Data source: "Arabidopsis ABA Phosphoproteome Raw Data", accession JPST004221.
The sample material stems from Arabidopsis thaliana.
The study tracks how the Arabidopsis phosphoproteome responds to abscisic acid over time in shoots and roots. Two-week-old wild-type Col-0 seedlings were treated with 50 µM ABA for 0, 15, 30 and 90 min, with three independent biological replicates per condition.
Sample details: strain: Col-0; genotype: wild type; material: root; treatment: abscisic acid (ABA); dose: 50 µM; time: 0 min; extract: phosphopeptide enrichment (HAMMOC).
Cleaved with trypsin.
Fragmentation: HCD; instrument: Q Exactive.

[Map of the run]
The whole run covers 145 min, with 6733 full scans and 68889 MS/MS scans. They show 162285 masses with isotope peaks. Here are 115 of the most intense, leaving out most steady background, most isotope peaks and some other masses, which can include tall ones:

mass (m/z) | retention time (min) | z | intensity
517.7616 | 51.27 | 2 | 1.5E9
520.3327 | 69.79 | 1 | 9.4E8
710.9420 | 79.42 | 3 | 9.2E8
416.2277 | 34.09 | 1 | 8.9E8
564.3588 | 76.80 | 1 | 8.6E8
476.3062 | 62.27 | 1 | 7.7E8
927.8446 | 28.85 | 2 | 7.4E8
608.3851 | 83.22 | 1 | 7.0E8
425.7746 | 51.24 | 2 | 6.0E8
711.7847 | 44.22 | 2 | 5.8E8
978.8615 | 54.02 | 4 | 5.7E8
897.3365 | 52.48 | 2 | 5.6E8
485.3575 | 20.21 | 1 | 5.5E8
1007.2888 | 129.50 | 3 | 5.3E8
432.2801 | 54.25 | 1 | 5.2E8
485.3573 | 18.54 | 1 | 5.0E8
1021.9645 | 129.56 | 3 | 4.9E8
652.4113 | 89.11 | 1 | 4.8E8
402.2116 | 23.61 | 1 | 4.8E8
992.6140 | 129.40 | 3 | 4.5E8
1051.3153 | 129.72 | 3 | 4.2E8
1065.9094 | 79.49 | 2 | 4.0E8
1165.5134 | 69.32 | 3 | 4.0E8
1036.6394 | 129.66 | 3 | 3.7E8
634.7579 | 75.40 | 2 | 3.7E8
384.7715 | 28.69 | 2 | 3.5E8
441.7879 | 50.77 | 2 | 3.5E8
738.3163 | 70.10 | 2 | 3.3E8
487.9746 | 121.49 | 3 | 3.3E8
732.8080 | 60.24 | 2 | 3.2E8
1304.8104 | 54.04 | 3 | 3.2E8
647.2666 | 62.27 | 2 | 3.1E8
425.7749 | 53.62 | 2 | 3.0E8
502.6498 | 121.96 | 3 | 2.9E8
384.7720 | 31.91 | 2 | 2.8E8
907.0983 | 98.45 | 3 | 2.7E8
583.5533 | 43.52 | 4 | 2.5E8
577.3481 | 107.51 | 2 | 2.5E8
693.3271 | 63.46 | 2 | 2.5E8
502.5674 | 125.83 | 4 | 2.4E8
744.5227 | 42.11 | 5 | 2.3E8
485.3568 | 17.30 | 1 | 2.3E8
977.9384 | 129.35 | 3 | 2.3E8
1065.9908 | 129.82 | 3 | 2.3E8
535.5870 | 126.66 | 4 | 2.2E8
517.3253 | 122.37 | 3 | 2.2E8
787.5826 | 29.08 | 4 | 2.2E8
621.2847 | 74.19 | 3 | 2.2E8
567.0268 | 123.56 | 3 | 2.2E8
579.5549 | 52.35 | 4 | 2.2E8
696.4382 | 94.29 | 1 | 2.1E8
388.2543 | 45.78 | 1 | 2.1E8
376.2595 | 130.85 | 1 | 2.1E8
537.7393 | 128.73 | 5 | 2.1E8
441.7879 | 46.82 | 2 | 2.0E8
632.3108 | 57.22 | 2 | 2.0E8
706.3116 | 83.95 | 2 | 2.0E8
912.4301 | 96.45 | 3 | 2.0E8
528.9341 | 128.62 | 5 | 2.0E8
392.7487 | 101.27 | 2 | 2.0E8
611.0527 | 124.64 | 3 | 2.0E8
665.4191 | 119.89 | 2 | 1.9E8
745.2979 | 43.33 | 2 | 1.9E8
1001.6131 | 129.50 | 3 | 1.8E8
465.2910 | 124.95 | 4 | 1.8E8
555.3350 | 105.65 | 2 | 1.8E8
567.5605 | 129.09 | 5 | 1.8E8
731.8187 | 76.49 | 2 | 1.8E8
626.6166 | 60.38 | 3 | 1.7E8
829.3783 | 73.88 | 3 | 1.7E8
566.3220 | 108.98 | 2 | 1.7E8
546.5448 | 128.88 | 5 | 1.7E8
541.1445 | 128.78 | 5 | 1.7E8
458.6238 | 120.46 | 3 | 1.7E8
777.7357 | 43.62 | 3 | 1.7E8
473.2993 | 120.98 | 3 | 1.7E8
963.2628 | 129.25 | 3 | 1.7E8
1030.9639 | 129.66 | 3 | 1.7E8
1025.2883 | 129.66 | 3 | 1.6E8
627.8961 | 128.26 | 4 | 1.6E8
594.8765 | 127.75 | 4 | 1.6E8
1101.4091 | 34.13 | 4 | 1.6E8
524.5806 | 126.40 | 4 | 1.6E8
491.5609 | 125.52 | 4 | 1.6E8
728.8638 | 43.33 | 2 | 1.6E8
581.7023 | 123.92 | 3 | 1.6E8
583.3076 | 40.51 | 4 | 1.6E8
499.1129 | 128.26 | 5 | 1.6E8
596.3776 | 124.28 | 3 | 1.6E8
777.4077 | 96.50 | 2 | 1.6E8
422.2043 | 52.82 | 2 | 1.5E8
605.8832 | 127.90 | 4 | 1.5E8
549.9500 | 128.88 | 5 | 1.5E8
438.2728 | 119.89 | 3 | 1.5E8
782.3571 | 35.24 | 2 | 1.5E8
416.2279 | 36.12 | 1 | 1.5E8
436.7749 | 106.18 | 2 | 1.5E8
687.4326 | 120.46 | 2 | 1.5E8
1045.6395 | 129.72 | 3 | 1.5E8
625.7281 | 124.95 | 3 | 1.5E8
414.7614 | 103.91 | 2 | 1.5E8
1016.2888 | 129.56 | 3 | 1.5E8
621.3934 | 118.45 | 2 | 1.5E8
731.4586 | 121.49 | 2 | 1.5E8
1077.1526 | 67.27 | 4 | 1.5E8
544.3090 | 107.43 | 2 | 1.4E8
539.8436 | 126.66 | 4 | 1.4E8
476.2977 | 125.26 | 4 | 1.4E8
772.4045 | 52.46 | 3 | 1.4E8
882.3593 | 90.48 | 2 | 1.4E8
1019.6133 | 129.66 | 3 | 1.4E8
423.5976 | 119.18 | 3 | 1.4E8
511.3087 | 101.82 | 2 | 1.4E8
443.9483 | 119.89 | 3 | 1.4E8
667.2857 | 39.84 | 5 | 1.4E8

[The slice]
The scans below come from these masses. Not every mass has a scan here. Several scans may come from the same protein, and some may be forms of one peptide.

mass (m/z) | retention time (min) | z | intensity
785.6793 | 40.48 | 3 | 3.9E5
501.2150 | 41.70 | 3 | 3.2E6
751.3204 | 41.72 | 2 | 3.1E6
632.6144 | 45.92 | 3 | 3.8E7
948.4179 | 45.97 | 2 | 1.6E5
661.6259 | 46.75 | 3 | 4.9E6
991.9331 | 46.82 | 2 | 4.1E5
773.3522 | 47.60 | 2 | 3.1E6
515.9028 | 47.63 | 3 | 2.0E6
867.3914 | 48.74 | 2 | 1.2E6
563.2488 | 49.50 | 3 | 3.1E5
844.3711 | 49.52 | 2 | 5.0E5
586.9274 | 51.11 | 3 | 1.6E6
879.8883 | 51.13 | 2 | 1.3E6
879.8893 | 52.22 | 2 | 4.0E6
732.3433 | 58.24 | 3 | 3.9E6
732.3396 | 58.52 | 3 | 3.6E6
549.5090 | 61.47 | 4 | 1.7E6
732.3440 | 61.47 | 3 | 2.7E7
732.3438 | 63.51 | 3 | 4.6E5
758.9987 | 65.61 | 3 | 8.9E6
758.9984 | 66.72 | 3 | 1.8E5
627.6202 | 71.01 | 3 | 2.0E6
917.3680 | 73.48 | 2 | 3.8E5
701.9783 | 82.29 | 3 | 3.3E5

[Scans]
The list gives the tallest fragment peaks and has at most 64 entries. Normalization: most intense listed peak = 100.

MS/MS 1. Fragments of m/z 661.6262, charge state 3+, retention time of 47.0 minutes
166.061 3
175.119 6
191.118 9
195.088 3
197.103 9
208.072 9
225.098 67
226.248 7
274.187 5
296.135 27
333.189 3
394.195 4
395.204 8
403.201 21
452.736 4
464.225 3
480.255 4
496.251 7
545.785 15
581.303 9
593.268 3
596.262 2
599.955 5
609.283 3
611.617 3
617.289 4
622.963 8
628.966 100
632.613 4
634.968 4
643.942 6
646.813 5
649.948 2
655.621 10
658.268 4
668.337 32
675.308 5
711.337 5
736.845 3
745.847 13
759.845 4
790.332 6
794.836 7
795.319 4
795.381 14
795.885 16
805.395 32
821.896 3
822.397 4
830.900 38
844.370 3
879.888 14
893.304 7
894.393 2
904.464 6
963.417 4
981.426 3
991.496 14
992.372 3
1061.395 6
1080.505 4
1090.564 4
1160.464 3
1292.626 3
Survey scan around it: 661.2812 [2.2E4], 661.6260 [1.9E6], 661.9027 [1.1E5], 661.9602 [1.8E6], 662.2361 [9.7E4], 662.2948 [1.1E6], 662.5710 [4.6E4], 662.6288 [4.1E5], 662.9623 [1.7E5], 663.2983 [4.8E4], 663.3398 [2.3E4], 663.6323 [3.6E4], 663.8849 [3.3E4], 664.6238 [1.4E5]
Proposed peptides:
* SHAVS(+79.97)ESDVSVHSTFASR (confidence 99%)
From: Glutamate decarboxylase 1 (GAD1, Q42521)
Peak annotations:
ion	m/z
y1	175.12
a2	197.10
b2	225.10
b3	296.14
y3	333.19
y7-18^2+	394.20
b4	395.20
y7^2+	403.20
y8^2+	452.74
b5-98	464.23
y4	480.26
y9^2+	496.25
y10^2+	545.79
y5	581.30
b6-98	593.27
b12-98^2+	609.28
precursor-98^3+	628.97
y17^3+	632.61
y12^2+	646.81
precursor-18^3+	655.62
b12^2+	658.27
y6	668.34
y13^2+	711.34
y14-98^2+	745.85
y14^2+	794.84
b8-98	795.32
y15-98^2+	795.38
y15-98^2+ isotope	795.89
y7	805.40
y16-98^2+	830.90
y15^2+	844.37
y16^2+	879.89
b8	893.30
b9-98	894.39
y8	904.46
b10-98	981.43
y9	991.50
b9	992.37
b10-18	1061.40
b11-98	1080.51
y10	1090.56
b11-18	1160.46
y12	1292.63

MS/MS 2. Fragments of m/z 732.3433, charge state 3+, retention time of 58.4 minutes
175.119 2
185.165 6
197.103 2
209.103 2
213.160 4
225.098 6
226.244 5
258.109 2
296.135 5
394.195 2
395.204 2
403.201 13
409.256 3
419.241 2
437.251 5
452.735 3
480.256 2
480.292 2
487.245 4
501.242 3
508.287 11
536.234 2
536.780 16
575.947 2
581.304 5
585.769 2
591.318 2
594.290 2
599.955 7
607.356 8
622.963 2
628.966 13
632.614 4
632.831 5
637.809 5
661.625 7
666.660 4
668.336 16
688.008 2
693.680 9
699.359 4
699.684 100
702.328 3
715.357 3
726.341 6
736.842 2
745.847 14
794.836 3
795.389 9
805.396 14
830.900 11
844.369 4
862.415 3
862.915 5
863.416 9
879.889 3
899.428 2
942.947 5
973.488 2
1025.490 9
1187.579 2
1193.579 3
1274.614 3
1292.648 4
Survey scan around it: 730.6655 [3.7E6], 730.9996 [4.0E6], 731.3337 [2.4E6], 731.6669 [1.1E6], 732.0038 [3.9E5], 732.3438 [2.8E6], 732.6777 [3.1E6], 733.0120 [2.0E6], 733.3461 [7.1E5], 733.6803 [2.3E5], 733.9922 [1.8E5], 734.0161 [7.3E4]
Against scan 1, the neutral mass is about 212.15 Da heavier. Recurring here: scan 1's y6, y7, y7^2+, y8^2+, y14^2+, y15^2+, y16^2+ and y17^3+. Shifted by that mass: that scan's b2 to 437.25 (b4 here), b3 to 508.29 (b5 here), b4 to 607.36 (b6 here).
Proposed peptides:
* VLSHAVSESDVS(+79.97)VHSTFASR (confidence 99%)
From: Glutamate decarboxylase 1 (GAD1, Q42521)
Peak annotations:
ion	m/z
y1	175.12
a2	185.17
int SH-28	197.10
int HA	209.10
b2	213.16
int SH	225.10
int SHA	296.14
y7-18^2+	394.20
int SHAV	395.20
y7^2+	403.20
a4	409.26
b4-18	419.24
b4	437.25
y8^2+	452.74
y4	480.26
a5	480.29
y9-98^2+	487.25
b5	508.29
y9^2+	536.23
y10-98^2+	536.78
y5	581.30
y10^2+	585.77
y11-98^2+	594.29
b6	607.36
y17^3+	632.61
y12-98^2+	637.81
y18^3+	661.63
y6	668.34
precursor-98^3+	699.68
y13-98^2+	702.33
b14-98^2+	715.36
precursor-18^3+	726.34
y14-98^2+	745.85
y14^2+	794.84
y15-98^2+	795.39
y7	805.40
y16-98^2+	830.90
y15^2+	844.37
y16^2+	879.89
y17-98^2+	899.43
y18-98^2+	942.95
y9-98	973.49
b10	1025.49
y11-98	1187.58
b12-98	1193.58
y12-98	1274.61
b13-98	1292.65

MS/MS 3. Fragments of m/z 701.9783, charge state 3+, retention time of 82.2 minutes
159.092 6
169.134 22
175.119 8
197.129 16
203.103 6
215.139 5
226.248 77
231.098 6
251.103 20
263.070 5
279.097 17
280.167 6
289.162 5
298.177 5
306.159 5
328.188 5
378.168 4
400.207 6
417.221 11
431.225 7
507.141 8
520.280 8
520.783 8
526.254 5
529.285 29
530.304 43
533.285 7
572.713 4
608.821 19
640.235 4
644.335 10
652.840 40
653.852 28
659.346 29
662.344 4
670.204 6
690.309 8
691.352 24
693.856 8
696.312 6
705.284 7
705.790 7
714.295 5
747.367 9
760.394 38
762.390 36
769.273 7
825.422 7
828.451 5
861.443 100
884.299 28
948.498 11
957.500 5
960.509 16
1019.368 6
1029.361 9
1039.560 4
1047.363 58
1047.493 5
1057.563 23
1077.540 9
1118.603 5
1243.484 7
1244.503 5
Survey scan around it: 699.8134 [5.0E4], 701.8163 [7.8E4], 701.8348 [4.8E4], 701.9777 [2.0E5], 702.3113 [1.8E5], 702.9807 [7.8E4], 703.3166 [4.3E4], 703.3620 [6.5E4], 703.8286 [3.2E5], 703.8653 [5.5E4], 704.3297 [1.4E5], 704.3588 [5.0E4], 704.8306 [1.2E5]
Proposed peptides:
* N(+0.98)YVDM(+15.99)DEYPVTTELQNR (confidence 98%)
From: Glutamate decarboxylase 1 (GAD1, Q42521) (or a close relative)
Peak annotations:
ion	m/z
int PV-28	169.13
y1	175.12
int PV	197.13
int TT	203.10
int TE	231.10
a2	251.10
int DM(+15.99)	263.07
b2	279.10
int PVT-18	280.17
y2	289.16
int PVT	298.18
b3	378.17
y3	417.22
y7^2+	431.23
int DM(+15.99)DE	507.14
y9-18^2+	520.28
y9-18^2+ isotope	520.78
y9^2+	529.29
y4	530.30
b5	640.24
y5	659.35
y6	760.39
y7	861.44
b7	884.30
y8	960.51
a8	1019.37
b8-18	1029.36
y9-18	1039.56
b8	1047.36
y9	1057.56
b10	1243.48

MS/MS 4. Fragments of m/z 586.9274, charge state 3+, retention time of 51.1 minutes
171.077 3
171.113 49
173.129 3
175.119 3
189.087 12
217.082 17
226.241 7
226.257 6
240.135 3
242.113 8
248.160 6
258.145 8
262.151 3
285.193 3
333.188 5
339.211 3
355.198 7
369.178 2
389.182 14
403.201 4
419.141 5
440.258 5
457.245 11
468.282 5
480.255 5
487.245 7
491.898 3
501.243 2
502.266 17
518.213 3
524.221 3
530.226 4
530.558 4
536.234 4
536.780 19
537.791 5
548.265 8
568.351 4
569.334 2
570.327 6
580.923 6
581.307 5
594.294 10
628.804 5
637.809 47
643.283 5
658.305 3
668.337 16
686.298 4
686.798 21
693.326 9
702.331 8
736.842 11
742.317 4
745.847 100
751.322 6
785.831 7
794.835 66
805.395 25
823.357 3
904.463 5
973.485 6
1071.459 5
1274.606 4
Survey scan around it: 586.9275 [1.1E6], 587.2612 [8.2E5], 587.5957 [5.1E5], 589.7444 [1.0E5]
Compared with scan 1, the neutral mass is about 224.10 Da lighter. The peaks in common include that scan's y3, y4, y5, y6, y7, y7^2+, y8 and y14^2+. Moved by the same mass: scan 1's b4 to 171.11 (b2 here).
Proposed peptides:
* AVSESDVS(+79.97)VHSTFASR (confidence 99%)
From: Glutamate decarboxylase 1 (GAD1, Q42521)
Peak annotations:
ion	m/z
int ST-18	171.08
b2	171.11
y1	175.12
int ST	189.09
int SE	217.08
b3-18	240.14
b3	258.15
y2	262.15
y3	333.19
b4-18	369.18
y7^2+	403.20
int SESD	419.14
y4	480.26
y9-98^2+	487.25
y14^3+	530.23
y14^3+ isotope	530.56
y9^2+	536.23
y10-98^2+	536.78
precursor-18^3+	580.92
y5	581.31
y11-98^2+	594.29
y12-98^2+	637.81
y11^2+	643.28
y6	668.34
y12^2+	686.80
y13-98^2+	702.33
y13-18^2+	742.32
y14-98^2+	745.85
y13^2+	751.32
y14-18^2+	785.83
y14^2+	794.84
y7	805.40
y8	904.46
y9-98	973.49
y9	1071.46
y12-98	1274.61

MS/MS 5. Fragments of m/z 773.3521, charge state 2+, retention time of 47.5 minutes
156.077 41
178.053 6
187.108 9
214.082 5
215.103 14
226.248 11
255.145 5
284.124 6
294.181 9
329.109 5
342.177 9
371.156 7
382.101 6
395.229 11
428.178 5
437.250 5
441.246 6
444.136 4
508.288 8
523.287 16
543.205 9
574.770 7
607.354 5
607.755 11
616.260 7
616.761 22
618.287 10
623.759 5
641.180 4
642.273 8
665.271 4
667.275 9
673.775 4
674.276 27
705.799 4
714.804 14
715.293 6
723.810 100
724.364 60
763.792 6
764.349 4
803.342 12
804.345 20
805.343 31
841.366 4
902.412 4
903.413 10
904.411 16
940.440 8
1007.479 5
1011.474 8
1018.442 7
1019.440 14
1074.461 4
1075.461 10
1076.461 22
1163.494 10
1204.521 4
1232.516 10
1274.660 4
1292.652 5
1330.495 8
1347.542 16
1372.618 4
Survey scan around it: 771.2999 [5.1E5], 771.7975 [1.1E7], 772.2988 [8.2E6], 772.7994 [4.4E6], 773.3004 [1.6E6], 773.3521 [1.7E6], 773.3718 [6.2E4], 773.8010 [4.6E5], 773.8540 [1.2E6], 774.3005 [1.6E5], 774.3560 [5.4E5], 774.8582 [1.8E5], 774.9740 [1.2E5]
Compared with scan 2, this peptide measures about 649.32 Da lighter. The peaks in common include that scan's b4, b5 and b6. Moved by the same mass: scan 2's y7 to 156.08 (y1 here).
Proposed peptides:
* VLSHAVS(+79.97)ESDVSVH (confidence 65%)
* VLSHAVSES(+79.97)DVSVH (confidence 35%)
These differ only in where the modification sits.
From: Glutamate decarboxylase 1 (GAD1, Q42521)
Peak annotations for the leading candidate:
ion	m/z
y1	156.08
int VS	187.11
int DV	215.10
y2	255.15
y3	342.18
b4	437.25
y4	441.25
b5	508.29
y11-98^2+	574.77
b6	607.35
y12-98^2+	618.29
y11^2+	623.76
y12^2+	667.28
y13-18^2+	714.80
y13^2+	723.81
precursor-98^2+	724.36
precursor-18^2+	764.35
y8-98	841.37
y9-98	940.44
b10-98	1007.48
y10-98	1011.47
b11	1204.52
b13-98	1292.65
b13-18	1372.62

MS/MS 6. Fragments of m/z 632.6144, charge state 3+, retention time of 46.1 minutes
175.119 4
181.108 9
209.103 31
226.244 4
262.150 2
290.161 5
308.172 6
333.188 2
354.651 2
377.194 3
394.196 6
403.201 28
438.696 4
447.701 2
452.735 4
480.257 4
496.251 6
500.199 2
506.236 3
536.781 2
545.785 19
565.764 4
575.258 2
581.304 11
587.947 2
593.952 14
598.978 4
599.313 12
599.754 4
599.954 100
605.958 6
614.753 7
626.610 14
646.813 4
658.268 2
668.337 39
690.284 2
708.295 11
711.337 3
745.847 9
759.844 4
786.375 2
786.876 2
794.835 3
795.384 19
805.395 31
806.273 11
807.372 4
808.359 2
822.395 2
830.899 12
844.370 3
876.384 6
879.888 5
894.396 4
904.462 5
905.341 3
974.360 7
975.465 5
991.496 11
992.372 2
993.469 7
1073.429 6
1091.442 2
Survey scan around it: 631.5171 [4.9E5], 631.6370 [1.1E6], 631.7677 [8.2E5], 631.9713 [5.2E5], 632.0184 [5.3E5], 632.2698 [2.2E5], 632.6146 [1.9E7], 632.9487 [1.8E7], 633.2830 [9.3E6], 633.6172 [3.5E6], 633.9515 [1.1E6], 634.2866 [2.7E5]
Relative to scan 1, this peptide measures about 87.04 Da lighter. The peaks in common include scan 1's y9, y9^2+, y10^2+, y12^2+, y13^2+, y14^2+, y15^2+ and y16^2+. Shifted by that mass, divided by the ion's charge: scan 1's b3 to 209.10 (b2 here), b4 to 308.17 (b3 here), b8 to 806.27 (b7 here), b9 to 905.34 (b8 here), b12^2+ to 614.75 (b11^2+ here).
Proposed peptides:
* HAVS(+79.97)ESDVSVHSTFASR (confidence 98%)
From: Glutamate decarboxylase 1 (GAD1, Q42521)
Peak annotations:
ion	m/z
y1	175.12
a2	181.11
b2	209.10
y2	262.15
b3-18	290.16
b3	308.17
y3	333.19
b7-98^2+	354.65
b4-98	377.19
y7-18^2+	394.20
y7^2+	403.20
b9-98^2+	447.70
y8^2+	452.74
y4	480.26
y9^2+	496.25
b5-98	506.24
y10-18^2+	536.78
y10^2+	545.79
b11-98^2+	565.76
y5	581.30
precursor-98^3+	599.95
b11^2+	614.75
precursor-18^3+	626.61
y12^2+	646.81
b12^2+	658.27
y6	668.34
b7-98	708.30
y13^2+	711.34
y14-98^2+	745.85
y14^2+	794.84
y15-98^2+	795.38
y7	805.40
b7	806.27
y16-98^2+	830.90
y15^2+	844.37
y16^2+	879.89
b9-98	894.40
y8	904.46
b8	905.34
b9-18	974.36
y9	991.50
b9	992.37
b10-98	993.47
b10-18	1073.43
b10	1091.44

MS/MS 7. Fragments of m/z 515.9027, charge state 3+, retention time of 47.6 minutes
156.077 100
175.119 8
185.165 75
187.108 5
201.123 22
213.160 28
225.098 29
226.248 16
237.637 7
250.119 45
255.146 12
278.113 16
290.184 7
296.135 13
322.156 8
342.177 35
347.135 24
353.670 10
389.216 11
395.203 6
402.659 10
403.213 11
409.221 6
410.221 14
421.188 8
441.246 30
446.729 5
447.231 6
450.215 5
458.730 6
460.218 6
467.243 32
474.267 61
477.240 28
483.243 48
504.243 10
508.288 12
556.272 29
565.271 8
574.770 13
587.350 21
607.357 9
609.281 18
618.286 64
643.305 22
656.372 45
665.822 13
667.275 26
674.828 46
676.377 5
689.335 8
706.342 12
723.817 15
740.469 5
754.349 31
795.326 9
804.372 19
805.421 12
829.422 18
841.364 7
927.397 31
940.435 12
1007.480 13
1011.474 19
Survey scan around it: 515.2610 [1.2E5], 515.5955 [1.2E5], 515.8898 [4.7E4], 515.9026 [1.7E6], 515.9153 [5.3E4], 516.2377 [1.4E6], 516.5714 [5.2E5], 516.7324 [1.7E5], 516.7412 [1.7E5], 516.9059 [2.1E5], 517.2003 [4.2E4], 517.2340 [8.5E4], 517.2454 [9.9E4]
Relative to scan 2, this peptide measures about 649.32 Da lighter. Shared peaks include that scan's b2, b5 and b6. Shifted by that mass: scan 2's y7 to 156.08 (y1 here).
Proposed peptides:
* VLSHAVS(+79.97)ESDVSVH (confidence 99%)
From: Glutamate decarboxylase 1 (GAD1, Q42521)
Peak annotations:
ion	m/z
y1	156.08
a2	185.17
int VS	187.11
int LS	201.12
b2	213.16
int SH	225.10
y2	255.15
int SHA	296.14
y6^2+	322.16
y3	342.18
int SHAV	395.20
b8-98^2+	403.21
int LSHA	409.22
y8-98^2+	421.19
y4	441.25
b9-98^2+	446.73
precursor-98^3+	483.24
b10-98^2+	504.24
b5	508.29
y5	556.27
y11-98^2+	574.77
b6	607.36
y12-98^2+	618.29
y6	643.31
y12^2+	667.28
y13-98^2+	674.83
b7-98	676.38
y13^2+	723.82
b8-98	805.42
y8-98	841.36
y9-98	940.44
b10-98	1007.48
y10-98	1011.47

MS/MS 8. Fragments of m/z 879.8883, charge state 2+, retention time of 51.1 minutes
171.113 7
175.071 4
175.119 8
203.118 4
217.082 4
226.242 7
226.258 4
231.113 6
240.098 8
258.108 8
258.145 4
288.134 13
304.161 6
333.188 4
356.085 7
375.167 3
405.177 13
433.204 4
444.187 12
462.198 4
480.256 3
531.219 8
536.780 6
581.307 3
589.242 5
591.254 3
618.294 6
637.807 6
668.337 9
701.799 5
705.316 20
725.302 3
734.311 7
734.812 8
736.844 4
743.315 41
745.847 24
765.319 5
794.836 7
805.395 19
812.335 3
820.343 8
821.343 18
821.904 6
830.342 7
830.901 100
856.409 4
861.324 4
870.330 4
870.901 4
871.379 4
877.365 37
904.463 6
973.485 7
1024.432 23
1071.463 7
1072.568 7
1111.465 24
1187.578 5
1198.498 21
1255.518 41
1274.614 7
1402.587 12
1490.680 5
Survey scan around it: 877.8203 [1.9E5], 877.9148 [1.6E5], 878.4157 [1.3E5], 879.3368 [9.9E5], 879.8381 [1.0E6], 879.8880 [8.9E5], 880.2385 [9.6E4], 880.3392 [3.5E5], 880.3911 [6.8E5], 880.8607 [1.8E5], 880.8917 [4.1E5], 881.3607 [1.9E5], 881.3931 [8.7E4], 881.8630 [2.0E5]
Same neutral mass as scan 4, at another charge and at about the same time. Recurring here: that scan's y3, y4, y5, y6, y7, y8, y9 and y14^2+.
Proposed peptides:
* AVSESDVS(+79.97)VHSTFASR (confidence 99%)
From: Glutamate decarboxylase 1 (GAD1, Q42521)
Peak annotations:
ion	m/z
b2	171.11
y1	175.12
b3	258.15
y3	333.19
y4	480.26
y10-98^2+	536.78
y5	581.31
b6	589.24
y12-98^2+	637.81
y6	668.34
y14-98^2+	745.85
y14^2+	794.84
y7	805.40
precursor-98^2+	830.90
b9-98	856.41
precursor-17^2+	871.38
y8	904.46
y9-98	973.49
y9	1071.46
y11-98	1187.58
y12-98	1274.61
y14-98	1490.68

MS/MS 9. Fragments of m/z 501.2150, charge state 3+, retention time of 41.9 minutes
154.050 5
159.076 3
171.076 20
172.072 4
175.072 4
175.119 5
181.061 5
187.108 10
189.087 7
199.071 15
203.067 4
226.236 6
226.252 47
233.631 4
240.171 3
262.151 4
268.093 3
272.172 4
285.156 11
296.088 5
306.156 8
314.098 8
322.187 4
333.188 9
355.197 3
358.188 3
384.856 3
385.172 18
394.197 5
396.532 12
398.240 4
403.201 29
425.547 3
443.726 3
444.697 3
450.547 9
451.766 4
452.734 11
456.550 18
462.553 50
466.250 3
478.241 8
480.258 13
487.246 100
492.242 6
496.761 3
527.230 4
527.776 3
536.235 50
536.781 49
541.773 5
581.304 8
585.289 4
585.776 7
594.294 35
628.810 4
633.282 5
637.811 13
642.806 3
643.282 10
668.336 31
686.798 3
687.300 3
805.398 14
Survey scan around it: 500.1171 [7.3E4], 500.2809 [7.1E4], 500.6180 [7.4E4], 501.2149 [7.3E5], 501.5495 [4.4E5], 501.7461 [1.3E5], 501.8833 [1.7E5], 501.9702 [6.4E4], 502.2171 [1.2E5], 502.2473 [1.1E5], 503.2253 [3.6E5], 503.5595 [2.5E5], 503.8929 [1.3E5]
Relative to scan 4, the neutral mass is about 257.14 Da lighter. Shared peaks include that scan's y4, y5, y6, y7, y7^2+, y9^2+, y11^2+ and y12^2+.
Proposed peptides:
* ESDVS(+79.97)VHSTFASR (confidence 99%)
From: Glutamate decarboxylase 1 (GAD1, Q42521)
Peak annotations:
ion	m/z
int AS	159.08
int SD-28	175.07
y1	175.12
a2	189.09
b2-18	199.07
int SD	203.07
y2	262.15
b3-18	314.10
y3	333.19
y7-18^2+	394.20
y7^2+	403.20
y8-18^2+	443.73
y8^2+	452.73
y4	480.26
y9-98^2+	487.25
y9-18^2+	527.23
y9^2+	536.24
y10-98^2+	536.78
y5	581.30
y11-98^2+	594.29
y12-98^2+	637.81
y11^2+	643.28
y6	668.34
y12^2+	686.80
y12^2+ isotope	687.30
y7	805.40

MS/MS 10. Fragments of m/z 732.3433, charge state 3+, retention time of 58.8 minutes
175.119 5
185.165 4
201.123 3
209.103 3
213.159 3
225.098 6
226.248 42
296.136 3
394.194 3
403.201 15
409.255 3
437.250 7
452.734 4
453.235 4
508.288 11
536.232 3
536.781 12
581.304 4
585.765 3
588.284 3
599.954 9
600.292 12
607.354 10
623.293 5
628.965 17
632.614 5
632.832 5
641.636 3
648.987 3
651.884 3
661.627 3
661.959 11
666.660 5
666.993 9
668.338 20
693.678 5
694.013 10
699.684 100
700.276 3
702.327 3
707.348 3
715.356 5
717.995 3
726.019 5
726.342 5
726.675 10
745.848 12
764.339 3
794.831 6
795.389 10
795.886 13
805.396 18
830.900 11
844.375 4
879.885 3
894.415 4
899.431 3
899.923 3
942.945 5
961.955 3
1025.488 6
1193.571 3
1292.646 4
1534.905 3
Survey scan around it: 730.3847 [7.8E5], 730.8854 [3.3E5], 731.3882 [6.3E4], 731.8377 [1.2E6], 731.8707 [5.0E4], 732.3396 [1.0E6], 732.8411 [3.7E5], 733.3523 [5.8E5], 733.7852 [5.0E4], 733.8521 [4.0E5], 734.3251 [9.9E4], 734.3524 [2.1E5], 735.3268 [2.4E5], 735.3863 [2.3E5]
The same precursor as scan 2 and at about the same time. The peaks in common include scan 2's y8^2+, y9^2+, y10^2+, y14^2+, y15^2+, y16^2+, y17^3+ and y18^3+.
Proposed peptides:
* VLSHAVSESDVS(+79.97)VHSTFASR (confidence 99%)
From: Glutamate decarboxylase 1 (GAD1, Q42521)
Peak annotations:
ion	m/z
y1	175.12
a2	185.17
int LS	201.12
int HA	209.10
b2	213.16
int SH	225.10
int SHA	296.14
y7-18^2+	394.19
y7^2+	403.20
a4	409.26
b4	437.25
y8^2+	452.73
y8^2+ isotope	453.24
b5	508.29
y9^2+	536.23
y10-98^2+	536.78
y5	581.30
y10^2+	585.77
b6	607.35
y17^3+	632.61
y18^3+	661.63
y6	668.34
precursor-98^3+	699.68
y13-98^2+	702.33
b14-98^2+	715.36
precursor-18^3+	726.34
precursor-17^3+	726.68
y14-98^2+	745.85
b14^2+	764.34
y14^2+	794.83
y15-98^2+	795.39
y15-98^2+ isotope	795.89
y7	805.40
y16-98^2+	830.90
y15^2+	844.38
y16^2+	879.89
y17-98^2+	899.43
y18-98^2+	942.95
b19-98^2+	961.96
b10	1025.49
b12-98	1193.57
b13-98	1292.65

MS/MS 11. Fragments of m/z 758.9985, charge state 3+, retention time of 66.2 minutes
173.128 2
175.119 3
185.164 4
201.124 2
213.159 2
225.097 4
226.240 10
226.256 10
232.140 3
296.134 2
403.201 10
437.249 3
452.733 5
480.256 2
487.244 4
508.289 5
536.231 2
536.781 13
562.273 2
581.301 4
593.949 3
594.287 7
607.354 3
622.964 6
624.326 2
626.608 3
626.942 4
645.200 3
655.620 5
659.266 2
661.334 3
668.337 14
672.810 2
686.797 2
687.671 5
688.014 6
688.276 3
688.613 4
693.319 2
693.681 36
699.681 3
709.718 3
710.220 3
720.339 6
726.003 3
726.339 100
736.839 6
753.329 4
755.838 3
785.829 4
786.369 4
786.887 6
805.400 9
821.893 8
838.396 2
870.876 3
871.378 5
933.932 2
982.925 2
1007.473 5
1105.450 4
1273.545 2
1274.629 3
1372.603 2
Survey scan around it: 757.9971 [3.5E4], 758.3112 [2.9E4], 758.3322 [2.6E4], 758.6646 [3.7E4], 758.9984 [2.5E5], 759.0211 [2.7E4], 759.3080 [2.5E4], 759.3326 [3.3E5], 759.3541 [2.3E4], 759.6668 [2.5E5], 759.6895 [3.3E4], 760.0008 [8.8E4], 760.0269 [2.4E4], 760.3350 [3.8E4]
Relative to scan 2, this peptide measures about 79.97 Da heavier. Shared peaks include scan 2's y1, y4, y5, y6, y7, y7^2+, y8^2+ and y9^2+. Moved by the same mass, divided by the ion's charge: scan 2's b10 to 1105.45, y17^3+ to 659.27, y18^3+ to 688.28.
Proposed peptides:
* VLSHAVS(+79.97)ESDVS(+79.97)VHSTFASR (confidence 85%)
* VLSHAVSES(+79.97)DVS(+79.97)VHSTFASR (confidence 15%)
These differ only in where the modification sits.
From: Glutamate decarboxylase 1 (GAD1, Q42521)
Peak annotations for the leading candidate:
ion	m/z
int LS-28	173.13
y1	175.12
a2	185.16
int LS	201.12
b2	213.16
int SH	225.10
int SHA	296.13
y7^2+	403.20
b4	437.25
y8^2+	452.73
y4	480.26
y9-98^2+	487.24
b5	508.29
y9^2+	536.23
y10-98^2+	536.78
y5	581.30
y11-98^2+	594.29
b6	607.35
y17^3+	659.27
y6	668.34
y12^2+	686.80
y18^3+	688.28
y18^3+ isotope	688.61
precursor-98^3+	726.34
precursor-17^3+	753.33
y14-98^2+	785.83
y7	805.40
y16-98^2+	870.88
y16-98^2+ isotope	871.38
y18-98^2+	982.93
b10-98	1007.47
b10	1105.45
b12-98	1273.55
y12-98	1274.63
y12	1372.60

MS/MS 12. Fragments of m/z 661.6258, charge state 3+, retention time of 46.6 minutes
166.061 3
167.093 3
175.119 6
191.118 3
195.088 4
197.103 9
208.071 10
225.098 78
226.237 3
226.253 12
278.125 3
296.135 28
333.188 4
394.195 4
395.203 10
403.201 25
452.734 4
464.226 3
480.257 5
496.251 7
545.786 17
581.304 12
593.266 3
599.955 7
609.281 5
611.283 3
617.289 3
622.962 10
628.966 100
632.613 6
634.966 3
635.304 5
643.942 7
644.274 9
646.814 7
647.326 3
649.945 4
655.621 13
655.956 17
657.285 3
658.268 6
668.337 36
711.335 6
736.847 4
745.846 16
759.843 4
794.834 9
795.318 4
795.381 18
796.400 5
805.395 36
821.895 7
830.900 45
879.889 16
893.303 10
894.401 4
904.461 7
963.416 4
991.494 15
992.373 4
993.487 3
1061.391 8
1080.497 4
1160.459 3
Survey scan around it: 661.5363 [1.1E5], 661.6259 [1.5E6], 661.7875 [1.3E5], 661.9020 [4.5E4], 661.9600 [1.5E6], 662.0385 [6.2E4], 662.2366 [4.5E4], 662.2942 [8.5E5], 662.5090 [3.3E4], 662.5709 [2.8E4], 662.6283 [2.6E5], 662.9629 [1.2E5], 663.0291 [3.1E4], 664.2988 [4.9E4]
Same precursor as scan 1 and at about the same time. The peaks in common include that scan's y9, y9^2+, y10^2+, y12^2+, y13^2+, y14^2+, y16^2+ and y17^3+.
Proposed peptides:
* SHAVS(+79.97)ESDVSVHSTFASR (confidence 98%)
From: Glutamate decarboxylase 1 (GAD1, Q42521)
Peak annotations:
ion	m/z
y1	175.12
a2	197.10
b2	225.10
b3-18	278.13
b3	296.14
y3	333.19
y7-18^2+	394.20
b4	395.20
y7^2+	403.20
y8^2+	452.73
b5-98	464.23
y4	480.26
y9^2+	496.25
y10^2+	545.79
y5	581.30
b6-98	593.27
b12-98^2+	609.28
precursor-98^3+	628.97
y17^3+	632.61
y12^2+	646.81
precursor-18^3+	655.62
precursor-17^3+	655.96
b12^2+	658.27
y6	668.34
y13^2+	711.34
y14-98^2+	745.85
y14^2+	794.83
y15-98^2+	795.38
y7	805.40
y16-98^2+	830.90
y16^2+	879.89
b8	893.30
b9-98	894.40
y8	904.46
y9	991.49
b9	992.37
b10-18	1061.39
b11-98	1080.50
b11-18	1160.46

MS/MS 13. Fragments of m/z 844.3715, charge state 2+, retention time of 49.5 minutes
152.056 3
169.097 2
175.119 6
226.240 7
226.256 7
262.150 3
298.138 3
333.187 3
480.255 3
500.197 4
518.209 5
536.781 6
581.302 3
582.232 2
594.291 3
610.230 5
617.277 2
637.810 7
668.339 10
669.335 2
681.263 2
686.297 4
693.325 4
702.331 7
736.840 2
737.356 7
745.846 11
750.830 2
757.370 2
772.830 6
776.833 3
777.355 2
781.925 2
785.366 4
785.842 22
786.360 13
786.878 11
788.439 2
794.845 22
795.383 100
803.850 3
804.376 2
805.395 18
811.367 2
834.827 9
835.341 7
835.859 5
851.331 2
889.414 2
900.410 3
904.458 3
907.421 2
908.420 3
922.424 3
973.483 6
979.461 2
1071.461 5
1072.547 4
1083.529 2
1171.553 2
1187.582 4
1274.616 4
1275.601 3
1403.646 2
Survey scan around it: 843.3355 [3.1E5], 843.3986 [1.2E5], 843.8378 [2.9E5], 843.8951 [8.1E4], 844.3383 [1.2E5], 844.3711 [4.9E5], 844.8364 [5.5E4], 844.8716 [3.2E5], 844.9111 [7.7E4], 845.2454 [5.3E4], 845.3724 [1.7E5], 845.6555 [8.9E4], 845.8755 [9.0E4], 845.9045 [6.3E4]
Relative to scan 4, this peptide measures about 71.03 Da lighter. Recurring here: that scan's y2, y3, y4, y5, y6, y7, y8 and y9.
Proposed peptides:
* VSESDVS(+79.97)VHSTFASR (confidence 99%)
From: Glutamate decarboxylase 1 (GAD1, Q42521)
Peak annotations:
ion	m/z
b2-18	169.10
y1	175.12
y2	262.15
b3-18	298.14
y3	333.19
y4	480.26
b5-18	500.20
b5	518.21
y10-98^2+	536.78
y5	581.30
y11-98^2+	594.29
b6	617.28
y12-98^2+	637.81
y6	668.34
b7-98	686.30
y13-98^2+	702.33
y14-98^2+	745.85
b8-98	785.37
precursor-98^2+	795.38
y7	805.40
precursor-17^2+	835.86
y8	904.46
b9-98	922.42
y9-98	973.48
y9	1071.46
y10-98	1072.55
y11-98	1187.58
y12-98	1274.62
y13-98	1403.65

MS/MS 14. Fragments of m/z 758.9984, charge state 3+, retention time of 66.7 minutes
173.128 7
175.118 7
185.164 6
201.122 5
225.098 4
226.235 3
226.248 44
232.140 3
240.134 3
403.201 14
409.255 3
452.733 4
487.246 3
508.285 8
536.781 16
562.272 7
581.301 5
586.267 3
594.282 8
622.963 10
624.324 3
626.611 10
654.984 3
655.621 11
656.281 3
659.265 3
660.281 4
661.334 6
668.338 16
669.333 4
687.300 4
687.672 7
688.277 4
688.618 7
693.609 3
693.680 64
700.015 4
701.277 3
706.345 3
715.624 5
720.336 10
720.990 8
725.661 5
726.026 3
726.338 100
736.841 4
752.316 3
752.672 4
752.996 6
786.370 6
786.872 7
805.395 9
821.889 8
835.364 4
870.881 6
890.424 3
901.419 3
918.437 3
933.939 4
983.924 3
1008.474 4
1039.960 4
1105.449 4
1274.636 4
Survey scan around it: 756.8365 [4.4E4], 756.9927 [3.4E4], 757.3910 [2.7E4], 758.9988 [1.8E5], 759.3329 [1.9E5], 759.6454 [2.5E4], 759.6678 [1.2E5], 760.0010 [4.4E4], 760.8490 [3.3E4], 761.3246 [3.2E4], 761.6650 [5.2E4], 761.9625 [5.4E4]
Same precursor as scan 11. Shared peaks include that scan's y1, y5, y6, y7, y7^2+, y8^2+, y17^3+ and y18^3+.
Proposed peptides:
* VLSHAVS(+79.97)ESDVS(+79.97)VHSTFASR (confidence 60%)
* VLSHAVSES(+79.97)DVS(+79.97)VHSTFASR (confidence 35%)
These differ only in where the modification sits.
From: Glutamate decarboxylase 1 (GAD1, Q42521)
Peak annotations for the leading candidate:
ion	m/z
int LS-28	173.13
y1	175.12
a2	185.16
int LS	201.12
int SH	225.10
y7^2+	403.20
y8^2+	452.73
y9-98^2+	487.25
b5	508.29
y10-98^2+	536.78
y5	581.30
y17^3+	659.27
y6	668.34
y18^3+	688.28
precursor-98^3+	726.34
precursor-18^3+	753.00
y7	805.40
y15-98^2+	835.36
y16-98^2+	870.88
b10	1105.45

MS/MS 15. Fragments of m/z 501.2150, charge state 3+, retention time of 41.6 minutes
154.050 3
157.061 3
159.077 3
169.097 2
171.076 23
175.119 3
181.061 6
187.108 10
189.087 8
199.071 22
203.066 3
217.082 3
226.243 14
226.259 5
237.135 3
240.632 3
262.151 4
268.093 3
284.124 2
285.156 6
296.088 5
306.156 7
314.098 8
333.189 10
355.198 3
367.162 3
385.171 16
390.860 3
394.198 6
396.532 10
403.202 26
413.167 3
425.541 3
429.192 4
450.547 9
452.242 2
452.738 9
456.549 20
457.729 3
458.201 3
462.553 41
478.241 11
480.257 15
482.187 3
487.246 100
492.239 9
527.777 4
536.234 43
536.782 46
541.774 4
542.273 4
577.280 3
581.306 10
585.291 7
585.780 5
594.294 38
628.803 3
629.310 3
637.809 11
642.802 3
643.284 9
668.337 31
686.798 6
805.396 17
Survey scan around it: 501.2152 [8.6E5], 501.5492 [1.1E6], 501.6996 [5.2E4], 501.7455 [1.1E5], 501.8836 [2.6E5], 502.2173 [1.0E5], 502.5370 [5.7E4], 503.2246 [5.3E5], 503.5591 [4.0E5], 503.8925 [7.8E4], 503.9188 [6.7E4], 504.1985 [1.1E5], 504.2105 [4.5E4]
Same precursor as scan 9 and at about the same time. Recurring here: scan 9's y5, y6, y7, y7^2+, y8^2+, y9^2+, y11^2+ and y12^2+.
Proposed peptides:
* ESDVS(+79.97)VHSTFASR (confidence 99%)
From: Glutamate decarboxylase 1 (GAD1, Q42521)
Peak annotations:
ion	m/z
int AS	159.08
y1	175.12
a2	189.09
b2-18	199.07
int SD	203.07
b2	217.08
int VH	237.14
y4^2+	240.63
y2	262.15
b3-18	314.10
y3	333.19
y7-18^2+	394.20
y7^2+	403.20
b4-18	413.17
y11^3+	429.19
y8^2+	452.74
y12^3+	458.20
y4	480.26
y9-98^2+	487.25
y9^2+	536.23
y10-98^2+	536.78
y5	581.31
y11-98^2+	594.29
y12-98^2+	637.81
y11^2+	643.28
y6	668.34
y12^2+	686.80
y7	805.40

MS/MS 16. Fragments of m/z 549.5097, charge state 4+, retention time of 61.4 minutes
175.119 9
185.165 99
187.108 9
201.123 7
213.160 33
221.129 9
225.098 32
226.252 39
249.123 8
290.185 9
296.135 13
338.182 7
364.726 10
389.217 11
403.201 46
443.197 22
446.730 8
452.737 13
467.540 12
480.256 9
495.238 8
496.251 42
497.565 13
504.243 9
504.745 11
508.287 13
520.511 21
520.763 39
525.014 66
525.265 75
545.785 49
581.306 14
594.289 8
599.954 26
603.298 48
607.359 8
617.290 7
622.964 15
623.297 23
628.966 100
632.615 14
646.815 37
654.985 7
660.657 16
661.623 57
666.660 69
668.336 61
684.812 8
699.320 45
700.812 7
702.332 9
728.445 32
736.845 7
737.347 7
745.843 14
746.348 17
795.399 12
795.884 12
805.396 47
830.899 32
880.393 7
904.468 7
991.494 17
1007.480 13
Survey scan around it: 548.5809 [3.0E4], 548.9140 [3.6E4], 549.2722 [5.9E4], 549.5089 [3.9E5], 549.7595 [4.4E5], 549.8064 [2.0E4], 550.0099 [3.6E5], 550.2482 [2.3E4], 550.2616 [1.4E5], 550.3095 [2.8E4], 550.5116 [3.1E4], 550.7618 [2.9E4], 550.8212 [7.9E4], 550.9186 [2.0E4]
Same neutral mass as scan 2, at another charge, but 3 min later. A modification may sit on another residue here, which would move the fragments between the two sites. Shared peaks include scan 2's y4, y5, y6, y7, y7^2+, y8^2+, y17^3+ and y18^3+.
Proposed peptides:
* VLSHAVS(+79.97)ESDVSVHSTFASR (confidence 95%)
From: Glutamate decarboxylase 1 (GAD1, Q42521)
Peak annotations:
ion	m/z
y1	175.12
a2	185.17
int VS	187.11
int LS	201.12
b2	213.16
int TF-28	221.13
int SH	225.10
int TF	249.12
int SHA	296.14
int LSH	338.18
y7^2+	403.20
b8-18^2+	443.20
b9-98^2+	446.73
y8^2+	452.74
y4	480.26
y9^2+	496.25
b10-98^2+	504.24
b5	508.29
precursor-98^4+	525.01
precursor-98^4+ isotope	525.27
y10^2+	545.79
y5	581.31
y11-18^2+	594.29
y11^2+	603.30
b6	607.36
y17^3+	632.62
y12^2+	646.82
y18^3+	661.62
y6	668.34
y19^3+	699.32
y13-18^2+	702.33
y14-98^2+	745.84
y14-98^2+ isotope	746.35
y7	805.40
y16-98^2+	830.90
y8	904.47
y9	991.49
b10-98	1007.48

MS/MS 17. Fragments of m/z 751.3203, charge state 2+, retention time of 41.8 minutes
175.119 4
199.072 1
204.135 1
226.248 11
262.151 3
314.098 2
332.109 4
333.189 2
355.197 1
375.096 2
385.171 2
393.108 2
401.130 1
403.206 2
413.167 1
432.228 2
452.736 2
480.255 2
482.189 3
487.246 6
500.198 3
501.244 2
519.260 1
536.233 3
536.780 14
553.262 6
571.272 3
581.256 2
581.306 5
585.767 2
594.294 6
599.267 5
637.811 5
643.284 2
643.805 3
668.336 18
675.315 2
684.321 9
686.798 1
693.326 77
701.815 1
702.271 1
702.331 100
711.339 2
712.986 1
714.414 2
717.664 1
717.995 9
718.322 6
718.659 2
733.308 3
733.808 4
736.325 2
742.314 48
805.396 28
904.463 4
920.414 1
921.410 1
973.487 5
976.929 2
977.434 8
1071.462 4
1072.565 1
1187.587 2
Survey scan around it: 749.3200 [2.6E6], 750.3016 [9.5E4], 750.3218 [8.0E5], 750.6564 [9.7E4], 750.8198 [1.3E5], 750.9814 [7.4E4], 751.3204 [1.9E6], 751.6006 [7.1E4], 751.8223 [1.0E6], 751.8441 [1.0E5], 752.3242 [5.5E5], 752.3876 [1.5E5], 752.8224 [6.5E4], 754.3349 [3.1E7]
Same neutral mass as scan 9, in a different charge state and at about the same time. Shared peaks include scan 9's y5, y6, y7, y7^2+, y8^2+, y9^2+, y11^2+ and y12^2+.
Proposed peptides:
* ESDVS(+79.97)VHSTFASR (confidence 99%)
From: Glutamate decarboxylase 1 (GAD1, Q42521)
Peak annotations:
ion	m/z
y1	175.12
b2-18	199.07
y2	262.15
b3-18	314.10
b3	332.11
y3	333.19
y7^2+	403.21
b4-18	413.17
y8^2+	452.74
y4	480.26
y9-98^2+	487.25
b5-98	500.20
y9^2+	536.23
y10-98^2+	536.78
y5	581.31
y10^2+	585.77
y11-98^2+	594.29
b6-98	599.27
y12-98^2+	637.81
y11^2+	643.28
y6	668.34
y12^2+	686.80
precursor-98^2+	702.33
b7-98	736.33
precursor-18^2+	742.31
y7	805.40
y8	904.46
y9-98	973.49
y9	1071.46
y11-98	1187.59

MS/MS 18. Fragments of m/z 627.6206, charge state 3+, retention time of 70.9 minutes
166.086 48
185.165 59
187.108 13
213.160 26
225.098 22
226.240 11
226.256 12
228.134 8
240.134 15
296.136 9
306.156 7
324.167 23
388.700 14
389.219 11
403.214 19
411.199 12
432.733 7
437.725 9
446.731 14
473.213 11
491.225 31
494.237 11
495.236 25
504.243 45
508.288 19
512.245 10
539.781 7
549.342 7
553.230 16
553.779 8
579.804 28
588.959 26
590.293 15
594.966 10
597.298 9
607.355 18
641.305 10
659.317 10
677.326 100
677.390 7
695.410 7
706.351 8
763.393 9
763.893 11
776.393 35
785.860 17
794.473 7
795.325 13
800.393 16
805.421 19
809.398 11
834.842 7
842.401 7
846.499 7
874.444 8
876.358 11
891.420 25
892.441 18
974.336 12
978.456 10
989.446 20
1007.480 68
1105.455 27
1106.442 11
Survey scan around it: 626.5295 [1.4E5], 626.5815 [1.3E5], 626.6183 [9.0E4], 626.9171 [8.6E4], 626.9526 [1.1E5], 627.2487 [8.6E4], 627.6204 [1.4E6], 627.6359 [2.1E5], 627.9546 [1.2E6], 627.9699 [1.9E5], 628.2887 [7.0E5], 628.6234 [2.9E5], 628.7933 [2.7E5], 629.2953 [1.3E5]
Compared with scan 2, the neutral mass is about 314.17 Da lighter. Shared peaks include scan 2's b2, b5 and b6. Moved by the same mass: scan 2's y4 to 166.09 (y1 here), y7 to 491.23 (y4 here).
Proposed peptides:
* VLSHAVS(+79.97)ESDVSVHSTF (confidence 99%)
From: Glutamate decarboxylase 1 (GAD1, Q42521)
Peak annotations:
ion	m/z
y1	166.09
a2	185.17
int VS	187.11
b2	213.16
int SH	225.10
int SHA	296.14
int SVH-18	306.16
int SVH	324.17
y7^2+	388.70
b8-98^2+	403.21
int SVHS	411.20
b9-98^2+	446.73
y4-18	473.21
y4	491.23
b10-98^2+	504.24
b5	508.29
b10^2+	553.23
b11-98^2+	553.78
y5	590.29
b12-98^2+	597.30
b6	607.36
y6-18	659.32
y6	677.33
y7	776.39
y15-98^2+	785.86
b8-98	805.42
b16-98^2+	809.40
y15^2+	834.84
y16-98^2+	842.40
y8	891.42
y9	978.46
b10-98	1007.48
b10	1105.46

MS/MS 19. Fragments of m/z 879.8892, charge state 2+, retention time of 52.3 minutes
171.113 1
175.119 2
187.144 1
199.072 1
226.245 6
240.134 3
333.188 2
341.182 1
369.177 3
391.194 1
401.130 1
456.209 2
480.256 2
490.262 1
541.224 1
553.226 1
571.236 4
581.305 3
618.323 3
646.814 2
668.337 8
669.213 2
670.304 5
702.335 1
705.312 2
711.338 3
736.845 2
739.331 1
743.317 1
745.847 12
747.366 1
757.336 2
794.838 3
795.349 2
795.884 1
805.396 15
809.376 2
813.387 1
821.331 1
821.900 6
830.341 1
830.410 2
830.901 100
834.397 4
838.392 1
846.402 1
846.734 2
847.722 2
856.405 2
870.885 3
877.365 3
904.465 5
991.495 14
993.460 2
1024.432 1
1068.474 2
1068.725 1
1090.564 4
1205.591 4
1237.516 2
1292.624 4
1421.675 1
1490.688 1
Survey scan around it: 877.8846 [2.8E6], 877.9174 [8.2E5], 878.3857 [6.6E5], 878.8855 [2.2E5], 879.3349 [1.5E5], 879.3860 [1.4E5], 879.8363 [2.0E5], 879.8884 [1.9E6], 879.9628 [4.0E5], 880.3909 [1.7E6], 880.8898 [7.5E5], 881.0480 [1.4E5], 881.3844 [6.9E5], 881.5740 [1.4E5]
The same precursor as scan 8. A modification may sit on another residue here, which would move the fragments between the two sites. Shared peaks include that scan's y1, y3, y4, y5, y6, y7, y8 and y14^2+.
Proposed peptides:
* AVS(+79.97)ESDVSVHSTFASR (confidence 99%)
From: Glutamate decarboxylase 1 (GAD1, Q42521)
Peak annotations:
ion	m/z
b2	171.11
y1	175.12
b3-98	240.13
y3	333.19
b4-98	369.18
b5-98	456.21
y4	480.26
b6-98	571.24
y5	581.31
y12^2+	646.81
y6	668.34
b6	669.21
b7-98	670.30
y13-18^2+	702.34
y13^2+	711.34
y14-98^2+	745.85
b8-98	757.34
y14^2+	794.84
y7	805.40
precursor-98^2+	830.90
b9-98	856.41
precursor-18^2+	870.89
y8	904.47
y9	991.50
b10-98	993.46
y10	1090.56
y11	1205.59
y12	1292.62
y13	1421.68
y14-98	1490.69

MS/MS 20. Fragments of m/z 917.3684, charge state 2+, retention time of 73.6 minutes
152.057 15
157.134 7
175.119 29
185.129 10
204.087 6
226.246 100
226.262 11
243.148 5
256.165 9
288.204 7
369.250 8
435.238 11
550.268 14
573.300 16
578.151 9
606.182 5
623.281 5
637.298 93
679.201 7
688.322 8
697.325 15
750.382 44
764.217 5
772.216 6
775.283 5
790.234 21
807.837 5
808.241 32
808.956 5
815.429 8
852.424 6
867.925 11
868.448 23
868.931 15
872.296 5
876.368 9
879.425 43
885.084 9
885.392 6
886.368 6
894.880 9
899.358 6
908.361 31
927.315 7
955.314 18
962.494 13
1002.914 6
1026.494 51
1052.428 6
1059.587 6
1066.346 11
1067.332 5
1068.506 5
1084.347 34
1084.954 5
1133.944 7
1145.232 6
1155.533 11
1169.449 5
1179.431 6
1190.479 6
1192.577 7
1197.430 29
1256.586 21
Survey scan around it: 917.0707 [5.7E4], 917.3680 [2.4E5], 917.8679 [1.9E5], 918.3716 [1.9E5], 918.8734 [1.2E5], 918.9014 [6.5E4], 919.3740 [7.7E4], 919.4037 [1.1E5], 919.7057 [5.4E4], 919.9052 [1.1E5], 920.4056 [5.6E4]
Proposed peptides:
* DSSC(+47.98)HTEFEISDM(+15.99)LR (confidence 85%)
* something else (confidence 15%)
From: Glutamate decarboxylase 1 (GAD1, Q42521)
Peak annotations:
ion	m/z
y1	175.12
y2	288.20
y3	435.24
y4	550.27
y5-64	573.30
b5	578.15
y5	637.30
b6	679.20
y11-18^2+	688.32
y11^2+	697.33
y6	750.38
b7-18	790.23
b7	808.24
y7-64	815.43
y7	879.43
precursor-18^2+	908.36
a8	927.32
b8	955.31
y8-64	962.49
y8	1026.49
b9-18	1066.35
b9	1084.35
y9	1155.53
a10	1169.45
b10-18	1179.43
b10	1197.43
y10	1256.59

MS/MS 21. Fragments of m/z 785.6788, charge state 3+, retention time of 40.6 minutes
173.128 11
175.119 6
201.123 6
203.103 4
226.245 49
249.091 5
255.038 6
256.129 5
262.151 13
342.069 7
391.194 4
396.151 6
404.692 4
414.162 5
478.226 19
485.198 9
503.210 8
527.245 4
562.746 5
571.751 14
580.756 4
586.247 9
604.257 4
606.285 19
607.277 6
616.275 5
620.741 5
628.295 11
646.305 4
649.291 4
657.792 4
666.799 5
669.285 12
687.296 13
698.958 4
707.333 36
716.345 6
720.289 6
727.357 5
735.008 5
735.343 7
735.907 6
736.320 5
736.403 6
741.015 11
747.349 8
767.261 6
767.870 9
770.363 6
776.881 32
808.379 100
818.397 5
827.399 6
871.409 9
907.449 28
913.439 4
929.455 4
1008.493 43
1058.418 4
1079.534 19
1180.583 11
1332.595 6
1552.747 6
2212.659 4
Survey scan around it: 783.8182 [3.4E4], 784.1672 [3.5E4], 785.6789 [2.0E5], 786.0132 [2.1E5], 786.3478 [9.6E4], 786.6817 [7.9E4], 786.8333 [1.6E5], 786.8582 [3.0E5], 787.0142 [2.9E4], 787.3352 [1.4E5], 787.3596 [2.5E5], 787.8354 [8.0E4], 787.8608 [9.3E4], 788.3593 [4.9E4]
Proposed peptides:
* SS(+79.97)SSTATTPSSTTATVTTQSESR (confidence 45%)
* S(+79.97)SSSTATTPSSTTATVTTQSESR (confidence 35%)
* SSS(+79.97)STATTPSSTTATVTTQSESR (confidence 10%)
* SSSS(+79.97)TATTPSSTTATVTTQSESR (confidence 5%)
These differ only in where the modification sits.
From: Probable membrane-associated kinase regulator 2 (MAKR2, Q9SH58)
Peak annotations for the leading candidate:
ion	m/z
int TV-28	173.13
y1	175.12
int TV	201.12
int TT	203.10
b2	255.04
y2	262.15
b3	342.07
y3	391.19
y7^2+	404.69
y4	478.23
b6-98	503.21
b7-98	604.26
y5	606.29
y6	707.33
y15-18^2+	767.87
y15^2+	776.88
y7	808.38
y16-18^2+	818.40
y16^2+	827.40
y8	907.45
y18^2+	913.44
y9	1008.49
y10	1079.53
y11	1180.58
y15	1552.75

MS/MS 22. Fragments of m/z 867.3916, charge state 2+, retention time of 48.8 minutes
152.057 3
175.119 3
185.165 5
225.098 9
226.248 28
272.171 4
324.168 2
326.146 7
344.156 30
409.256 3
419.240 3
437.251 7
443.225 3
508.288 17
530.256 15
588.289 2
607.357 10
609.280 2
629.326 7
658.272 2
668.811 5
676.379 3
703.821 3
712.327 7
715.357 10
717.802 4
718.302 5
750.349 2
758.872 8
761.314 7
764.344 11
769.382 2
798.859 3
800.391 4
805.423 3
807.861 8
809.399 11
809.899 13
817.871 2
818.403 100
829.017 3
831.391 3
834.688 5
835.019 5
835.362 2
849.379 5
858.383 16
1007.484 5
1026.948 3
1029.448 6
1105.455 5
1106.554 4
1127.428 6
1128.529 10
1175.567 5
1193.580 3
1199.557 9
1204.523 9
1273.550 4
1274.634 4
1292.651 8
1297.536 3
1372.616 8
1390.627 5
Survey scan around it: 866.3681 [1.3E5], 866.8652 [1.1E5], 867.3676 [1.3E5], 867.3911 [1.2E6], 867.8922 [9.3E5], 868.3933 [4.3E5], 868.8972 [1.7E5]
Against scan 18, this peptide measures about 147.07 Da lighter. The peaks in common include that scan's b5, b6 and b10. Moved by the same mass: scan 18's y4 to 344.16 (y3 here), y5 to 443.23 (y4 here), y6 to 530.26 (y5 here), y7 to 629.33 (y6 here), y9 to 831.39 (y8 here).
Proposed peptides:
* VLSHAVS(+79.97)ESDVSVHST (confidence 95%)
* VLSHAVSES(+79.97)DVSVHST (confidence 5%)
These differ only in where the modification sits.
From: Glutamate decarboxylase 1 (GAD1, Q42521)
Peak annotations for the leading candidate:
ion	m/z
a2	185.17
int SH	225.10
int SVH	324.17
y3-18	326.15
y3	344.16
a4	409.26
b4-18	419.24
b4	437.25
y4	443.23
b5	508.29
y5	530.26
b6	607.36
y6	629.33
y13-98^2+	668.81
b7-98	676.38
y14-98^2+	712.33
b14-98^2+	715.36
y13^2+	717.80
y13^2+ isotope	718.30
b15-98^2+	758.87
y14^2+	761.31
b14^2+	764.34
b15-18^2+	798.86
b8-98	805.42
b15^2+	807.86
precursor-98^2+	818.40
y8	831.39
precursor-18^2+	858.38
b10-98	1007.48
y10-98	1029.45
b10	1105.46
b11-98	1106.55
y10	1127.43
b12-98	1193.58
y12-98	1199.56
b11	1204.52
b12-18	1273.55
b13-98	1292.65
y12	1297.54
b13-18	1372.62
b13	1390.63

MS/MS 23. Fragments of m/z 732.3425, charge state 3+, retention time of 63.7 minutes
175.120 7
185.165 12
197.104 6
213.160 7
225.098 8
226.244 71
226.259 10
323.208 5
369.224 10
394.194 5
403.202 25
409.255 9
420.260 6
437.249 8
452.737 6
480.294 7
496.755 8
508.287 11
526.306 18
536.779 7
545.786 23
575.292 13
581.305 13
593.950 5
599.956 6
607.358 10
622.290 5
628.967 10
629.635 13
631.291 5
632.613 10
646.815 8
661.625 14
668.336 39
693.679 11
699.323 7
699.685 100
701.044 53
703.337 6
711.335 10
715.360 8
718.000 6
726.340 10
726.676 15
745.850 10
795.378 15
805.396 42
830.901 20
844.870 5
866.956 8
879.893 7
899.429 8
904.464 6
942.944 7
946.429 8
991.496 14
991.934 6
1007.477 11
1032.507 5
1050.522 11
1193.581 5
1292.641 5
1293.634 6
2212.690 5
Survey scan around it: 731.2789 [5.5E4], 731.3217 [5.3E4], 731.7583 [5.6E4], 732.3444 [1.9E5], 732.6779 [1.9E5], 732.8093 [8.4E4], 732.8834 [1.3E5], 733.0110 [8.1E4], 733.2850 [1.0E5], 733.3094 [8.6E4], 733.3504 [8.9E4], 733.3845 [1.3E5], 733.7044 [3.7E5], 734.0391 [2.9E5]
The same precursor as scan 2, but 5 min later. A modification may sit on another residue here, which would move the fragments between the two sites. The peaks in common include scan 2's y5, y6, y7, y7^2+, y8^2+, y16^2+, y17^3+ and y18^3+.
Proposed peptides:
* VLSHAVS(+79.97)ESDVSVHSTFASR (confidence 98%)
From: Glutamate decarboxylase 1 (GAD1, Q42521)
Peak annotations:
ion	m/z
y1	175.12
a2	185.17
int SH-28	197.10
b2	213.16
int SH	225.10
y7-18^2+	394.19
y7^2+	403.20
a4	409.26
b4	437.25
y8^2+	452.74
a5	480.29
b5	508.29
y10-18^2+	536.78
y10^2+	545.79
y5	581.31
b6	607.36
y17^3+	632.61
y12^2+	646.82
y18^3+	661.63
y6	668.34
y19^3+	699.32
precursor-98^3+	699.69
y13^2+	711.34
b14-98^2+	715.36
precursor-18^3+	726.34
precursor-18^3+ isotope	726.68
y14-98^2+	745.85
y15-98^2+	795.38
y7	805.40
y16-98^2+	830.90
y16^2+	879.89
y17-98^2+	899.43
y8	904.46
y18-98^2+	942.94
y9	991.50
y18^2+	991.93
b10-98	1007.48
b12-98	1193.58

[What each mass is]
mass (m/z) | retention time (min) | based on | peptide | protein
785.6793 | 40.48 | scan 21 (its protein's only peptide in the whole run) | SS(+79.97)SSTATTPSSTTATVTTQSESR (site uncertain) | MAKR2 (rests on one peptide)
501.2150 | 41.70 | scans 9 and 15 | ESDVS(+79.97)VHSTFASR | GAD1
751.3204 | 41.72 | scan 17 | ESDVS(+79.97)VHSTFASR | GAD1
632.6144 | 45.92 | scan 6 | HAVS(+79.97)ESDVSVHSTFASR | GAD1
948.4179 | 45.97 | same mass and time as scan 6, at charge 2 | HAVS(+79.97)ESDVSVHSTFASR | GAD1
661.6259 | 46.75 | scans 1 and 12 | SHAVS(+79.97)ESDVSVHSTFASR | GAD1
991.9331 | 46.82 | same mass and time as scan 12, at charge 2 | SHAVS(+79.97)ESDVSVHSTFASR | GAD1
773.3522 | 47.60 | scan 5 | VLSHAVS(+79.97)ESDVSVH (site uncertain) | GAD1
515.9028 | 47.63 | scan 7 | VLSHAVS(+79.97)ESDVSVH | GAD1
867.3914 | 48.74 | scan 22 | VLSHAVS(+79.97)ESDVSVHST (site uncertain) | GAD1
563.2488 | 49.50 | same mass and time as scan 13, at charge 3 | VSESDVS(+79.97)VHSTFASR | GAD1
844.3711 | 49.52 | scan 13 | VSESDVS(+79.97)VHSTFASR | GAD1
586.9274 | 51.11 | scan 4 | AVSESDVS(+79.97)VHSTFASR | GAD1
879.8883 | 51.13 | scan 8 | AVSESDVS(+79.97)VHSTFASR | GAD1
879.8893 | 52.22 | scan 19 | AVS(+79.97)ESDVSVHSTFASR | GAD1
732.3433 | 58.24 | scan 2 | VLSHAVSESDVS(+79.97)VHSTFASR | GAD1
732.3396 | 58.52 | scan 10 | VLSHAVSESDVS(+79.97)VHSTFASR | GAD1
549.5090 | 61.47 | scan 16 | VLSHAVS(+79.97)ESDVSVHSTFASR | GAD1
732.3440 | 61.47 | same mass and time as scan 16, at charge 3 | VLSHAVS(+79.97)ESDVSVHSTFASR | GAD1
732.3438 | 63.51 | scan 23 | VLSHAVS(+79.97)ESDVSVHSTFASR | GAD1
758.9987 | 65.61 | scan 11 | VLSHAVS(+79.97)ESDVS(+79.97)VHSTFASR (site uncertain) | GAD1
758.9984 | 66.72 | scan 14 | VLSHAVS(+79.97)ESDVS(+79.97)VHSTFASR (site uncertain) | GAD1
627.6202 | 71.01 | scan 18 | VLSHAVS(+79.97)ESDVSVHSTF | GAD1
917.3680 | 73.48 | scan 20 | DSSC(+47.98)HTEFEISDM(+15.99)LR | GAD1
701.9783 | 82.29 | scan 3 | N(+0.98)YVDM(+15.99)DEYPVTTELQNR | GAD1 (or a close relative)

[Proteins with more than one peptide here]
- Scans 1, 2, 3, 4, 5, 6, 7, 8, 9, 10, 11, 12, 13, 14, 15, 16, 17, 18, 19, 20, 22 and 23: 11 peptides of Glutamate decarboxylase 1 (GAD1, Q42521). These scans cover residues 2-21, 83-99 and 382-396 of its 502 residues. 1 of the peptides could also come from a close relative.